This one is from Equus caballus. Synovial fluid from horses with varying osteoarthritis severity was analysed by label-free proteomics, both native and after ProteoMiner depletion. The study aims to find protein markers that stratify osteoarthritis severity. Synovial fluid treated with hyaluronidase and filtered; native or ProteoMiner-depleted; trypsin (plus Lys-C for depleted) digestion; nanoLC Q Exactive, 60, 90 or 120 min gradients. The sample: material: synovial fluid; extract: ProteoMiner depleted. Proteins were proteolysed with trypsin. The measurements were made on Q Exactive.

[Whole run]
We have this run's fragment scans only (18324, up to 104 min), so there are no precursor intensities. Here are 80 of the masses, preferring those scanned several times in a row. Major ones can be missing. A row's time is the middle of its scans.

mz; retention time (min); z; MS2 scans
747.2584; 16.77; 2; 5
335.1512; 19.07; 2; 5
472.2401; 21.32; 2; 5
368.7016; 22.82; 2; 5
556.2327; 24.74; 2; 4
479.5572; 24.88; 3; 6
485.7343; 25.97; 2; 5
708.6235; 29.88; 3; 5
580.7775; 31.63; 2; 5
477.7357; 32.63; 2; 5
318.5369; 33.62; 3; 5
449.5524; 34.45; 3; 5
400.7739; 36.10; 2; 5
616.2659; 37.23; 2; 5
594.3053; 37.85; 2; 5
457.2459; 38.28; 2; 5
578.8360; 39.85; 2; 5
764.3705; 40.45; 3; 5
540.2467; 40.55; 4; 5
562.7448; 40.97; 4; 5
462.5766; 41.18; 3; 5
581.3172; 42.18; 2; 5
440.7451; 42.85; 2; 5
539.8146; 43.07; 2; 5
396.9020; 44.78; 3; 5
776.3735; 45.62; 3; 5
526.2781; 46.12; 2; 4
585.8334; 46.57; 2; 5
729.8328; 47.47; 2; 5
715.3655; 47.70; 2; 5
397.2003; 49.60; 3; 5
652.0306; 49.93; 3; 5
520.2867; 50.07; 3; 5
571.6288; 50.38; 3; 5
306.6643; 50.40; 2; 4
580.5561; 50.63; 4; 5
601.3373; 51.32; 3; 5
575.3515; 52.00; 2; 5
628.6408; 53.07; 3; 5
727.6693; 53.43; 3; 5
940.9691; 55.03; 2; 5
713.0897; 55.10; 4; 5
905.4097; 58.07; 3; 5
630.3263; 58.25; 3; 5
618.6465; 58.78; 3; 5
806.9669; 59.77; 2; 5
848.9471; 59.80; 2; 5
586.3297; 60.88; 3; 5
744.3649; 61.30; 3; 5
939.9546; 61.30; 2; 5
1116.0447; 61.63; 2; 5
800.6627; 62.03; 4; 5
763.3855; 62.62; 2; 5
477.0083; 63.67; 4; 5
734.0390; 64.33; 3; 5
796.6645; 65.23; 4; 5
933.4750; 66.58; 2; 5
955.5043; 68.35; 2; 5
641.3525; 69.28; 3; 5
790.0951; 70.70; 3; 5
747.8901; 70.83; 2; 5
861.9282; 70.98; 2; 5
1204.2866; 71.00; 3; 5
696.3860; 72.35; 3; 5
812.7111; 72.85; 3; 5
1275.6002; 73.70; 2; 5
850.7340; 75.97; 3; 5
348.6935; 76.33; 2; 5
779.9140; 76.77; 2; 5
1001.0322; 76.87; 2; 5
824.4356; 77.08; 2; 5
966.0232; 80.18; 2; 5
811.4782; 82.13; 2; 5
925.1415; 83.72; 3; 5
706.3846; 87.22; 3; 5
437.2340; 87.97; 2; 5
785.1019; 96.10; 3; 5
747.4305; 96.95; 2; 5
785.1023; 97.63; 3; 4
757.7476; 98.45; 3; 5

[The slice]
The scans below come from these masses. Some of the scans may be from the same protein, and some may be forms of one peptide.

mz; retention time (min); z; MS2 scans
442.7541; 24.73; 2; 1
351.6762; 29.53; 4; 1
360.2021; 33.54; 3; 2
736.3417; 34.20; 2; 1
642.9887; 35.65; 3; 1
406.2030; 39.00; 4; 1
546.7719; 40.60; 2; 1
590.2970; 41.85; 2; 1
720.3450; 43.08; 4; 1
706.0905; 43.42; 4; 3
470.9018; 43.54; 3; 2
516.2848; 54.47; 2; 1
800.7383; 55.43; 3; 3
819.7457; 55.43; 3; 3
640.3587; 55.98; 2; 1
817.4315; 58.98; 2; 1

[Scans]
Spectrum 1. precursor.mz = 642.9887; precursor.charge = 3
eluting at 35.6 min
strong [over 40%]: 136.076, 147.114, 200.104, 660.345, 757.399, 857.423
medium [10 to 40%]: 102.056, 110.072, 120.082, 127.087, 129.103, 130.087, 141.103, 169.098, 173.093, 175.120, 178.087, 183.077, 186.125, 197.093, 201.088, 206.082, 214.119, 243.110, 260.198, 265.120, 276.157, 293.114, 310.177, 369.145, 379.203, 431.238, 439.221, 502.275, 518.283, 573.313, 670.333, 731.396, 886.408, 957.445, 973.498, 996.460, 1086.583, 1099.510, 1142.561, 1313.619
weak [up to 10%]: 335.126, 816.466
Peak labels: 857.423 (y17++) | 200.104 (internal-AAG) | 757.399 (y8) | 660.345 (y7) | 175.120 (y1) | 379.203 (y8++) | 197.093 (b2-NH3) | 102.056 (immonium E) | 573.313 (y6) | 670.333 (internal-PFRPGD) | 214.119 (b2) | 186.125 (a2) | 431.238 (y4) | 502.275 (y5) | 120.082 (immonium F) | 1313.619 (y14)
Best candidate: VNPFRPGDSEAPSAAGAQR
Confidence: 0.99

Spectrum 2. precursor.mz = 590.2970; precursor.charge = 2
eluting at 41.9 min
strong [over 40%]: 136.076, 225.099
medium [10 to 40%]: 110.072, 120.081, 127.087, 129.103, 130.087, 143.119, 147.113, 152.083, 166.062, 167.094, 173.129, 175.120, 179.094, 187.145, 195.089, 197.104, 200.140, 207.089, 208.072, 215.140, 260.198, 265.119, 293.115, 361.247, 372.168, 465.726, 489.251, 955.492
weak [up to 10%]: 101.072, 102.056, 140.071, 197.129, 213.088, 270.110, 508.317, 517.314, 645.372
Peak labels: 225.099 (b2) | 129.103 (y1-H2O) | 147.113 (y1) | 110.072 (immonium H) | 120.081 (immonium F) | 197.104 (a2) | 130.087 (y1-NH3) | 187.145 (internal-TL-CO) | 372.168 (b3) | 260.198 (y2) | 955.492 (y8) | 215.140 (internal-TL) | 361.247 (y3) | 207.089 (b2-H2O) | 197.129 (internal-TL-H2O) | 508.317 (y4)
Best candidate: SHFNADFTLK
Confidence: 0.99

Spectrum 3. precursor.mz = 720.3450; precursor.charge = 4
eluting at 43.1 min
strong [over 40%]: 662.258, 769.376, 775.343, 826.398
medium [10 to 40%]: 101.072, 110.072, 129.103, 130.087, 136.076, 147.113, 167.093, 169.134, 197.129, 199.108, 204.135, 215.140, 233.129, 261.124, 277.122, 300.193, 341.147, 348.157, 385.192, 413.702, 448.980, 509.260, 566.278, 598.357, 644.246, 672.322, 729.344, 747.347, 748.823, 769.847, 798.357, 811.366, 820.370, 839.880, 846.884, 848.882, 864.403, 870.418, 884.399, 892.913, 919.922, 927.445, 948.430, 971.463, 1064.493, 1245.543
Peak labels: 769.376 (y7) | 775.343 (b6) | 662.258 (b5) | 948.430 (b17++) | 747.347 (a6) | 233.129 (internal-PY-CO) | 101.072 (immonium Q) | 129.103 (y1-H2O) | 136.076 (immonium Y) | 385.192 (y7++) | 509.260 (y5) | 169.134 (internal-PV-CO) | 644.246 (b5-H2O) | 748.823 (b13++) | 147.113 (y1) | 110.072 (immonium H) | 839.880 (b15-H2O++) | 199.108 (internal-TP) | 884.399 (b16++) | 261.124 (internal-PY) | 798.357 (b14++) | 130.087 (y1-NH3) | 672.322 (y6) | 1245.543 (b11) | 870.418 (y8) | 848.882 (b15++) | 215.140 (internal-LT) | 348.157 (internal-PYS) | 971.463 (b8) | 197.129 (internal-PV)
Best candidate: REEC[Carbamidomethyl]SIPVC[Carbamidomethyl]GGH[Carbamidomethyl]GVTAQLTPYSSSTK
Confidence: 0.70

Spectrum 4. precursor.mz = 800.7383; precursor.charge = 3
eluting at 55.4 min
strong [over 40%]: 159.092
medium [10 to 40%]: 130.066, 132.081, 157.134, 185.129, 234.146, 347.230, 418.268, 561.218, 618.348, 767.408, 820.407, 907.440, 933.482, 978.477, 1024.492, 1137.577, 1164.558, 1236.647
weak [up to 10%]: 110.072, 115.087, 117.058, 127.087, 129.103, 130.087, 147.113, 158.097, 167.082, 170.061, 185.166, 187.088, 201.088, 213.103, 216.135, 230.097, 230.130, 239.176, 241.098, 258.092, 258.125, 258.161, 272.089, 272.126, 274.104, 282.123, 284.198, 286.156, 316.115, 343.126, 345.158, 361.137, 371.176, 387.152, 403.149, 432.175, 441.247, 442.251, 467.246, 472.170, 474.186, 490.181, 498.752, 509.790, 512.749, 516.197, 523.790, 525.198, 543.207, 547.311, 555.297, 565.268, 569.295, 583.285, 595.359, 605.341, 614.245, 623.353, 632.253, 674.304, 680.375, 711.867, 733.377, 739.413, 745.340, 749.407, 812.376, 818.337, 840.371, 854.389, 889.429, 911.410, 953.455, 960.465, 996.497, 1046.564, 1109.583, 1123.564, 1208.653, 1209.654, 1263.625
Peak labels: 159.092 (immonium W) | 907.440 (y9) | 978.477 (y10) | 1236.647 (b12) | 767.408 (b8) | 1137.577 (b11) | 1164.558 (y11) | 1024.492 (b10) | 234.146 (y2) | 418.268 (y4) | 185.129 (b2) | 820.407 (y8) | 157.134 (a2) | 618.348 (y6) | 347.230 (y3) | 512.749 (b10++) | 258.125 (internal-WA) | 733.377 (y7) | 230.130 (internal-WA-CO) | 129.103 (y1-H2O) | 147.113 (y1) | 1109.583 (a11) | 272.126 (internal-AEA) | 547.311 (y5) | 258.092 (internal-PC[Carbamidomethyl]) | 201.088 (internal-AE) | 371.176 (internal-PC[Carbamidomethyl]L) | 230.097 (internal-PC[Carbamidomethyl]-CO) | 623.353 (b6) | 387.152 (internal-DAEA) | 110.072 (immonium H) | 680.375 (b7) | 361.137 (internal-ASSD) | 711.867 (b13++) | 595.359 (a6) | 569.295 (b11++) | 286.156 (internal-VW) | 216.135 (y2-H2O) | 1209.654 (a12 iso1) | 960.465 (y10-H2O) | 345.158 (internal-WAS) | 605.341 (b6-H2O) | 316.115 (internal-DAE) | 1208.653 (a12) | 1263.625 (y12) | 130.087 (y1-NH3) | 258.161 (internal-VW-CO) | 403.149 (internal-SDAE) | 284.198 (b3) | 889.429 (y17++) | 739.413 (a8) | 996.497 (a10) | 282.123 (internal-HGS) | 274.104 (internal-SDA)
Best candidate: LAVTTHGSPC[Carbamidomethyl]LVWASSDAEALSK
Confidence: 0.99

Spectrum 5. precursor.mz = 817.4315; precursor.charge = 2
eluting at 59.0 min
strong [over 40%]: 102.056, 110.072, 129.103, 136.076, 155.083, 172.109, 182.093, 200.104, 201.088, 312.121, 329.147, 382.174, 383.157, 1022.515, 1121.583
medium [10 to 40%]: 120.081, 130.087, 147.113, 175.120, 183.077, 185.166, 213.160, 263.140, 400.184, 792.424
Peak labels: 312.121 (b3-NH3) | 383.157 (b4-NH3) | 129.103 (y1-H2O) | 172.109 (a2) | 200.104 (b2) | 382.174 (b4-H2O) | 201.088 (internal-AE) | 329.147 (b3) | 182.093 (b2-H2O) | 102.056 (immonium E) | 1121.583 (y9) | 1022.515 (y8) | 120.081 (immonium F) | 400.184 (b4) | 183.077 (b2-NH3) | 792.424 (y6) | 147.113 (y1) | 185.166 (internal-IV-CO) | 213.160 (internal-IV) | 130.087 (y1-NH3)
Best candidate: QAEAIVETFQELQK
Confidence: 0.99

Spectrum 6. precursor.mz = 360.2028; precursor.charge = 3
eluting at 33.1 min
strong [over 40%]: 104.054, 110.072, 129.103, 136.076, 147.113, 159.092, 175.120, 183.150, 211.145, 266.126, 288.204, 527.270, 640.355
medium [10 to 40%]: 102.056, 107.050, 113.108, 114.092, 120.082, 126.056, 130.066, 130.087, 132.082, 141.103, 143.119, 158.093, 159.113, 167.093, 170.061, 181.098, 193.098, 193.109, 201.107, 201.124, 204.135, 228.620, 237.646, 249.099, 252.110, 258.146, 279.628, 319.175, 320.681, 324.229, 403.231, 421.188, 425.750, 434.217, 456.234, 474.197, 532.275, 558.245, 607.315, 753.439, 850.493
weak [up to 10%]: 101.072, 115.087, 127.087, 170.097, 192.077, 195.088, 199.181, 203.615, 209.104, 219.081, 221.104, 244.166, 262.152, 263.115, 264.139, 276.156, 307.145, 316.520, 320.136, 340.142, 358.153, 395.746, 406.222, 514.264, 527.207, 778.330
Peak labels: 104.054 (immonium M) | 110.072 (immonium H) | 640.355 (y6) | 266.126 (internal-AHG) | 175.120 (y1) | 527.270 (y5) | 456.234 (y4) | 319.175 (y3) | 753.439 (y7) | 850.493 (y8) | 425.750 (y8++) | 158.093 (y1-NH3) | 228.620 (y4++) | 201.107 (a2) | 324.229 (internal-PII) | 320.681 (y6++) | 264.139 (y5++) | 262.152 (y2) | 316.520 (y9+++)
Best candidate: MPPIIAHGSR
Confidence: 0.99

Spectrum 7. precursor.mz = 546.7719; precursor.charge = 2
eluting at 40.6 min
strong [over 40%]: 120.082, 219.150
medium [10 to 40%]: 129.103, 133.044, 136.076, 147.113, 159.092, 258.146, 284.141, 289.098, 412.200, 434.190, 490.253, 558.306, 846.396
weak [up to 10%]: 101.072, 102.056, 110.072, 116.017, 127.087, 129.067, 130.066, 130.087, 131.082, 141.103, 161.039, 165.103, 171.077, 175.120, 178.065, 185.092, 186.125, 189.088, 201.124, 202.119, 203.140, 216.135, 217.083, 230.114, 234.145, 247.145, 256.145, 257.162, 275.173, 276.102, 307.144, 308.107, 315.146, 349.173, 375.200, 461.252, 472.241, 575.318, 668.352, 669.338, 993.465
Peak labels: 120.082 (immonium F) | 219.150 (a2) | 558.306 (y4) | 129.103 (y1-H2O) | 133.044 (immonium C(cam)) | 412.200 (internal-QPW) | 258.146 (y2-NH3) | 289.098 (internal-C[Carbamidomethyl]Q) | 284.141 (internal-PW) | 147.113 (y1) | 846.396 (y6) | 159.092 (immonium W) | 669.338 (y5-NH3) | 275.173 (y2) | 130.087 (y1-NH3) | 247.145 (b2) | 257.162 (y2-H2O) | 101.072 (immonium Q) | 256.145 (internal-PW-CO) | 461.252 (y3) | 308.107 (internal-FC[Carbamidomethyl]) | 315.146 (internal-WQ) | 993.465 (y7)
Best candidate: VFC[Carbamidomethyl]QPWQK
Confidence: 0.99

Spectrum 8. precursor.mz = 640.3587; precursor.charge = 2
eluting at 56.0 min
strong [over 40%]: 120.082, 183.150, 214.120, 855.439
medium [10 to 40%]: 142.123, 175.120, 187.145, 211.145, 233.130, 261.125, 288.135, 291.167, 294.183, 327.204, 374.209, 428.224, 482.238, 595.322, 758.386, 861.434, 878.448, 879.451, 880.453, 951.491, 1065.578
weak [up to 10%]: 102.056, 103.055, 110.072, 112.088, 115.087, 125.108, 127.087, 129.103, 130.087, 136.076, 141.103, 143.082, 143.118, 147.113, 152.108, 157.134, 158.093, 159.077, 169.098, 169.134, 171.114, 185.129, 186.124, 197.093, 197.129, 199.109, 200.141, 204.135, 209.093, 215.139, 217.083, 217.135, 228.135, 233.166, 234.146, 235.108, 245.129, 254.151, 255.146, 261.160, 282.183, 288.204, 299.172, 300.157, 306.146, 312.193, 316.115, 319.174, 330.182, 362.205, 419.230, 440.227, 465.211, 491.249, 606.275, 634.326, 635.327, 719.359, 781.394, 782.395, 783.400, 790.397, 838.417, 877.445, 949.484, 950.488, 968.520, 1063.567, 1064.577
Peak labels: 855.439 (y7) | 1065.578 (y9) | 428.224 (y7++) | 595.322 (y5) | 187.145 (a2) | 175.120 (y1) | 482.238 (y4) | 294.183 (b3-H2O) | 758.386 (y6) | 951.491 (y8-NH3) | 374.209 (internal-IPY) | 136.076 (immonium Y) | 215.139 (b2) | 838.417 (y7-NH3) | 197.129 (b2-H2O) | 968.520 (y8) | 465.211 (y4-NH3) | 245.129 (y2-NH3) | 158.093 (y1-NH3) | 319.174 (y3) | 312.193 (b3) | 112.088 (immonium R-NH3)
Best candidate: LTPIPYIYGSR
Confidence: 0.99

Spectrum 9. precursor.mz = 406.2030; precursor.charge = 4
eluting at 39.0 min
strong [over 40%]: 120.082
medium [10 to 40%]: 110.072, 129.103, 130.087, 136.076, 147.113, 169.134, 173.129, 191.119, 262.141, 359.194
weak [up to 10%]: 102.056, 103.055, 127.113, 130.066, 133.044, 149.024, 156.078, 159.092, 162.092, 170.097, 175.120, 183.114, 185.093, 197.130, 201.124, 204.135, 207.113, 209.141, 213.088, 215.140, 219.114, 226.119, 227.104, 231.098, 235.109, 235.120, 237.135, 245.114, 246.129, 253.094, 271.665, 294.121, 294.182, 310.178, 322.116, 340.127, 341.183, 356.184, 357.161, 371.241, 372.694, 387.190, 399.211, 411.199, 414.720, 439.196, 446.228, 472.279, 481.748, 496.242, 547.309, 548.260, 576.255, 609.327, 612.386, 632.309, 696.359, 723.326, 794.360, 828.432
Peak labels: 120.082 (immonium F) | 129.103 (y1-H2O) | 110.072 (immonium H) | 147.113 (y1) | 130.087 (y1-NH3) | 359.194 (y3) | 191.119 (a2) | 169.134 (internal-PV-CO) | 262.141 (y2) | 340.127 (internal-SDH) | 439.196 (internal-SDHV) | 133.044 (immonium C(cam)) | 213.088 (internal-PD) | 235.109 (internal-FS) | 632.309 (y5) | 828.432 (y7) | 357.161 (internal-PVC[Carbamidomethyl]) | 207.113 (internal-FS-CO) | 197.130 (internal-PV) | 794.360 (b7) | 237.135 (internal-HV) | 185.093 (internal-PD-CO) | 253.094 (internal-DH) | 341.183 (y3-H2O) | 219.114 (b2) | 322.116 (internal-SDH-H2O) | 209.141 (internal-HV-CO) | 472.279 (y4) | 414.720 (y7++) | 235.120 (internal-HP) | 245.114 (y2-NH3)
Best candidate: AFSDHVHPVC[Carbamidomethyl]LPDK
Confidence: 0.99

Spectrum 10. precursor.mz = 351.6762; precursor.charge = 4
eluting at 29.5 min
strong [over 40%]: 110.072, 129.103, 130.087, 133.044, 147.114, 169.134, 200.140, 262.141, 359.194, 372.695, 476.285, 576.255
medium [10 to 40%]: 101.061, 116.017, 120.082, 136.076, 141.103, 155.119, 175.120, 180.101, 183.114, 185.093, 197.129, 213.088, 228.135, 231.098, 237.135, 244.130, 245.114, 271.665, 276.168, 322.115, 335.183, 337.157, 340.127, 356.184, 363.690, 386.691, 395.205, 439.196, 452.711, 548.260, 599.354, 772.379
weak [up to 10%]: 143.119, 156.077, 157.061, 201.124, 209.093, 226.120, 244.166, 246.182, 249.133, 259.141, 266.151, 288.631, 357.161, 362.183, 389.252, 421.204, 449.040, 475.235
Compared with scan 9, the neutral mass is about 218.11 Da lighter. Shared peaks include scan 9's y1, y2 and y3. Shifted by that mass: scan 9's b7 to 576.255 (b5 here).
Peak labels: 129.103 (y1-H2O) | 262.141 (y2) | 147.114 (y1) | 359.194 (y3) | 576.255 (b5) | 130.087 (y1-NH3) | 110.072 (immonium H) | 133.044 (immonium C(cam)) | 340.127 (b3) | 439.196 (b4) | 548.260 (a5) | 386.691 (b7++) | 180.101 (y3++) | 337.157 (b6++) | 244.130 (y2-H2O) | 772.379 (b7) | 245.114 (y2-NH3) | 322.115 (b3-H2O) | 288.631 (b5++) | 357.161 (internal-PVC[Carbamidomethyl])
Best candidate: SDHVHPVC[Carbamidomethyl]LPDK
Confidence: 0.99

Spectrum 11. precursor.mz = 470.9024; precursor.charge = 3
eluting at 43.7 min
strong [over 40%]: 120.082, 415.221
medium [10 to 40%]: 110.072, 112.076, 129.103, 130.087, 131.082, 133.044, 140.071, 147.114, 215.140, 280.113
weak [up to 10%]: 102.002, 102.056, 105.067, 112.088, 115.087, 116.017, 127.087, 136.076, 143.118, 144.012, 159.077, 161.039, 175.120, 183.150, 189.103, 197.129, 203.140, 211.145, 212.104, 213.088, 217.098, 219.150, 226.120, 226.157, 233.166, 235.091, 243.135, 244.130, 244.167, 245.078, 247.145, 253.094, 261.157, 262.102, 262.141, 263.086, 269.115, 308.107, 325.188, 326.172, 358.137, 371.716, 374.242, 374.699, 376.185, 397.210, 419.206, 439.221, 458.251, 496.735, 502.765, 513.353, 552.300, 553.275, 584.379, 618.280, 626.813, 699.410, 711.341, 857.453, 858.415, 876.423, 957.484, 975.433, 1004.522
Peak labels: 120.082 (immonium F) | 129.103 (y1-H2O) | 147.114 (y1) | 280.113 (a2) | 130.087 (y1-NH3) | 133.044 (a1) | 502.765 (y8++) | 1004.522 (y8) | 262.141 (y2) | 552.300 (y9++) | 376.185 (y3) | 308.107 (b2) | 112.088 (immonium R-NH3) | 419.206 (internal-FDR) | 857.453 (y7) | 371.716 (y6++) | 325.188 (internal-PIN) | 244.130 (y2-H2O)
Best candidate: C[Carbamidomethyl]FVFDRPINDK
Confidence: 0.99

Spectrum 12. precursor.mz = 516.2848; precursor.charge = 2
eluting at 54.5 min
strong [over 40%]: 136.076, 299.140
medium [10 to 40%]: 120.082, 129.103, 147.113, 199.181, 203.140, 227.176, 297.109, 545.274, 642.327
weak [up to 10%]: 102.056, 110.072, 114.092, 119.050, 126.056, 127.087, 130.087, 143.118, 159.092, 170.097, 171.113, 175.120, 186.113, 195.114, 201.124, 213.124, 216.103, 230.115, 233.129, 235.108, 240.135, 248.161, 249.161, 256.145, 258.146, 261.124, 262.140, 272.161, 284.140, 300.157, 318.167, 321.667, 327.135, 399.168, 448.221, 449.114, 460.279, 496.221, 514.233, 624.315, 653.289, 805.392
Peak labels: 136.076 (immonium Y) | 199.181 (a2) | 642.327 (y5) | 129.103 (y1-H2O) | 227.176 (b2) | 147.113 (y1) | 545.274 (y4) | 130.087 (y1-NH3) | 496.221 (internal-PPWD) | 261.124 (internal-YP) | 321.667 (y5++) | 284.140 (internal-PW) | 233.129 (internal-YP-CO) | 262.140 (y2) | 805.392 (y6) | 448.221 (y3) | 159.092 (immonium W) | 399.168 (internal-PWD) | 195.114 (internal-PP) | 624.315 (y5-H2O) | 256.145 (internal-PW-CO)
Best candidate: LLYPPWDK
Confidence: 0.99

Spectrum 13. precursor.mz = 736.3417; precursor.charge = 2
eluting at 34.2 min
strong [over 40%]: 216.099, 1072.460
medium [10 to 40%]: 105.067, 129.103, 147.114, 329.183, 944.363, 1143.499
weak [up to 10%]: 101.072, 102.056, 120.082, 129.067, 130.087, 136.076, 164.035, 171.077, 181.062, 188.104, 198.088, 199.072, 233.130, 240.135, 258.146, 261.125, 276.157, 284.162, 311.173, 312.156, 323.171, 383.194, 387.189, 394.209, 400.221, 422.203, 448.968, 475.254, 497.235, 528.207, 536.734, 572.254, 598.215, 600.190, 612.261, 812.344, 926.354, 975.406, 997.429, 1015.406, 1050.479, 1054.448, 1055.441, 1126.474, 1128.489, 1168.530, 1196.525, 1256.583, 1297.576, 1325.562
Peak labels: 216.099 (b2) | 1072.460 (y9) | 329.183 (b3) | 1143.499 (y10) | 129.103 (y1-H2O) | 147.114 (y1) | 997.429 (b9) | 1256.583 (y11) | 130.087 (y1-NH3) | 258.146 (y2-H2O) | 199.072 (b2-NH3) | 536.734 (y9++) | 1196.525 (b11) | 101.072 (immonium Q) | 276.157 (y2) | 1055.441 (y9-NH3) | 975.406 (y8) | 475.254 (y4) | 1168.530 (a11) | 312.156 (b3-NH3) | 188.104 (a2) | 1054.448 (y9-H2O) | 1297.576 (a12) | 198.088 (b2-H2O) | 400.221 (b4) | 136.076 (immonium Y) | 1325.562 (b12) | 572.254 (y10++) | 612.261 (y5) | 812.344 (y7) | 387.189 (y3-NH3) | 311.173 (b3-H2O) | 598.215 (internal-PYAED[Cation:Na]) | 261.125 (internal-PY) | 233.130 (internal-PY-CO) | 1126.474 (y10-NH3) | 102.056 (immonium E) | 383.194 (b4-NH3)
Best candidate: SQLAPYAEDAQEK with a sodium ion in place of a proton (+21.982 Da); the site is not settled
Confidence: 0.90

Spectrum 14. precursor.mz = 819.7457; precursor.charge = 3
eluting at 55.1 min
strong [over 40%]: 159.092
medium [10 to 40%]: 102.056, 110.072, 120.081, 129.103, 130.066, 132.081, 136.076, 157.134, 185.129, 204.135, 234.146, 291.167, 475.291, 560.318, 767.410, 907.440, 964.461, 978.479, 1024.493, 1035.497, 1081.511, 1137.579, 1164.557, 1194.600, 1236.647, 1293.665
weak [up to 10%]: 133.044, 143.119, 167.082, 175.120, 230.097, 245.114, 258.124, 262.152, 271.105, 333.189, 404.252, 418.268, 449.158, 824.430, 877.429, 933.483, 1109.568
Peak labels: no assignments
Best candidate: unknown

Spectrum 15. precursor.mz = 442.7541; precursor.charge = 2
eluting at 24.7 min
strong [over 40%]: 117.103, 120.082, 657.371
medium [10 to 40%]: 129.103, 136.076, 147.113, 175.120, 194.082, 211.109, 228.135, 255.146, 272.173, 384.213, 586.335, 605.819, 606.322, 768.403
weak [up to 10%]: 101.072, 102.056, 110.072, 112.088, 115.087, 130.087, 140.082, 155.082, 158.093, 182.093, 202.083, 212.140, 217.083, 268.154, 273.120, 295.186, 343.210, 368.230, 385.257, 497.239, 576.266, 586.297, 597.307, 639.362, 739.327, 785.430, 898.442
Peak labels: 657.371 (y6) | 255.146 (y2-NH3) | 228.135 (b2) | 272.173 (y2) | 175.120 (y1) | 586.335 (y5) | 768.403 (y7-NH3) | 384.213 (y7-H2O++) | 211.109 (b2-NH3) | 101.072 (immonium Q) | 785.430 (y7) | 273.120 (internal-ASN) | 112.088 (immonium R-NH3) | 202.083 (internal-SN) | 385.257 (y3) | 158.093 (y1-NH3) | 639.362 (y6-H2O) | 368.230 (y3-NH3)
Best candidate: VQASNLPR
Confidence: 0.99

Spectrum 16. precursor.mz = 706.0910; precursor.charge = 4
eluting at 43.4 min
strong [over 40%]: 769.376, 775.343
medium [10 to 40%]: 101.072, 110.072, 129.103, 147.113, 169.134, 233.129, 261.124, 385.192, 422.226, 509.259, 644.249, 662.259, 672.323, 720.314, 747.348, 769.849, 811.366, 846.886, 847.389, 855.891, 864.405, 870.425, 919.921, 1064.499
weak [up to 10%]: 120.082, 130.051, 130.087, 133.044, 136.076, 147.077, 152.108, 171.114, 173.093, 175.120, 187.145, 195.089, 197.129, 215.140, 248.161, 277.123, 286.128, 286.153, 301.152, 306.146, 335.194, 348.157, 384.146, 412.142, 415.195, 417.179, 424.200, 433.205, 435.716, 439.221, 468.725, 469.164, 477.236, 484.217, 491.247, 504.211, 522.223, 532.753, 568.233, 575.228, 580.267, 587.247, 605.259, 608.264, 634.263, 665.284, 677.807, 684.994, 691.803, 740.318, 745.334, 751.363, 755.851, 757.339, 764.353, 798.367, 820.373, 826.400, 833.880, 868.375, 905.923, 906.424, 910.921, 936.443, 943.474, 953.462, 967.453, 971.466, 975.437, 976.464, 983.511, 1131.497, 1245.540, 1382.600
Peak labels: 769.376 (y7) | 775.343 (b6) | 662.259 (b5) | 919.921 (b17++) | 509.259 (y5) | 747.348 (a6) | 385.192 (y7++) | 720.314 (b13++) | 672.323 (y6) | 855.891 (b16++) | 769.849 (b14++) | 870.425 (y8) | 233.129 (internal-PY-CO) | 811.366 (b15-H2O++) | 101.072 (immonium Q) | 847.389 (b16-H2O++ iso1) | 110.072 (immonium H) | 644.249 (b5-H2O) | 422.226 (y4) | 846.886 (b16-H2O++) | 169.134 (internal-PV-CO) | 129.103 (y1-H2O) | 147.113 (y1) | 261.124 (internal-PY) | 971.466 (b8) | 820.373 (b15++) | 691.803 (b12++) | 634.263 (a5) | 335.194 (y3) | 197.129 (internal-PV) | 187.145 (internal-LT-CO) | 215.140 (internal-LT) | 751.363 (y7-H2O) | 136.076 (immonium Y) | 1245.540 (b11) | 348.157 (internal-PYS) | 415.195 (b3) | 248.161 (y2) | 983.511 (y9) | 757.339 (b6-H2O) | 435.716 (y8++) | 133.044 (immonium C(cam)) | 575.228 (b4) | 130.087 (y1-NH3) | 477.236 (b8-H2O++) | 943.474 (a8) | 953.462 (b8-H2O) | 608.264 (internal-PVC[Carbamidomethyl]GGH) | 976.464 (b18++) | 910.921 (b17-H2O++) | 491.247 (y5-H2O) | 286.153 (b2) | 195.089 (internal-GH) | 684.994 (b19+++) | 1131.497 (b9) | 173.093 (internal-TA) | 1382.600 (b12) | 967.453 (b18-H2O++) | 522.223 (internal-PYSSS) | 412.142 (internal-C[Carbamidomethyl]GGH) | 301.152 (internal-TAQ)
Best candidate: REEC[Carbamidomethyl]SIPVC[Carbamidomethyl]GGHGVTAQLTPYSSSTK
Confidence: 0.99

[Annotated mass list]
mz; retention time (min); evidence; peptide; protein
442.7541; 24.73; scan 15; VQASNLPR; GBP6
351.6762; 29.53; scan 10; SDHVHPVC[Carbamidomethyl]LPDK; Prothrombin (F7BFJ1)
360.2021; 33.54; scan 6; MPPIIAHGSR; Sushi domain-containing protein (F6YWC0)
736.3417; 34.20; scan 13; SQLAPYAEDAQEK with a sodium ion in place of a proton (+21.982 Da) (unlocalised); APOA4
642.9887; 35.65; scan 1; VNPFRPGDSEAPSAAGAQR; ZYX
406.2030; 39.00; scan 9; AFSDHVHPVC[Carbamidomethyl]LPDK; Prothrombin (F7BFJ1)
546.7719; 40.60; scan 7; VFC[Carbamidomethyl]QPWQK; CFI
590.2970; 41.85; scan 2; SHFNADFTLK; C9
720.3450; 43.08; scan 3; REEC[Carbamidomethyl]SIPVC[Carbamidomethyl]GGH[Carbamidomethyl]GVTAQLTPYSSSTK (uncertain); Prothrombin (F7BFJ1), if the peptide is right
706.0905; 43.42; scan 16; REEC[Carbamidomethyl]SIPVC[Carbamidomethyl]GGHGVTAQLTPYSSSTK; Prothrombin (F7BFJ1)
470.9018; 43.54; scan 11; C[Carbamidomethyl]FVFDRPINDK; GBP6
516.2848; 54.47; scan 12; LLYPPWDK; Prothrombin (F7BFJ1)
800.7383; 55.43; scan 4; LAVTTHGSPC[Carbamidomethyl]LVWASSDAEALSK; Prothrombin (F7BFJ1)
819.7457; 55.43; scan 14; unlabelled; -
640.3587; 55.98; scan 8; LTPIPYIYGSR; G6PD
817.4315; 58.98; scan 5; QAEAIVETFQELQK; APOB

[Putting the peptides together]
- Scans 4, 9, 10, 12 and 16: 5 peptides of Prothrombin (F2, F7BFJ1). These scans cover residues 179-204, 225-247, 408-415 and 473-486 of its 622 residues. Scan 3 may belong here too.
- Scans 11 and 15: 2 peptides of Guanylate binding protein family member 6 (GBP6, A0A3Q2LTG3). These scans cover residues 214-221 and 233-243 of its 629 residues.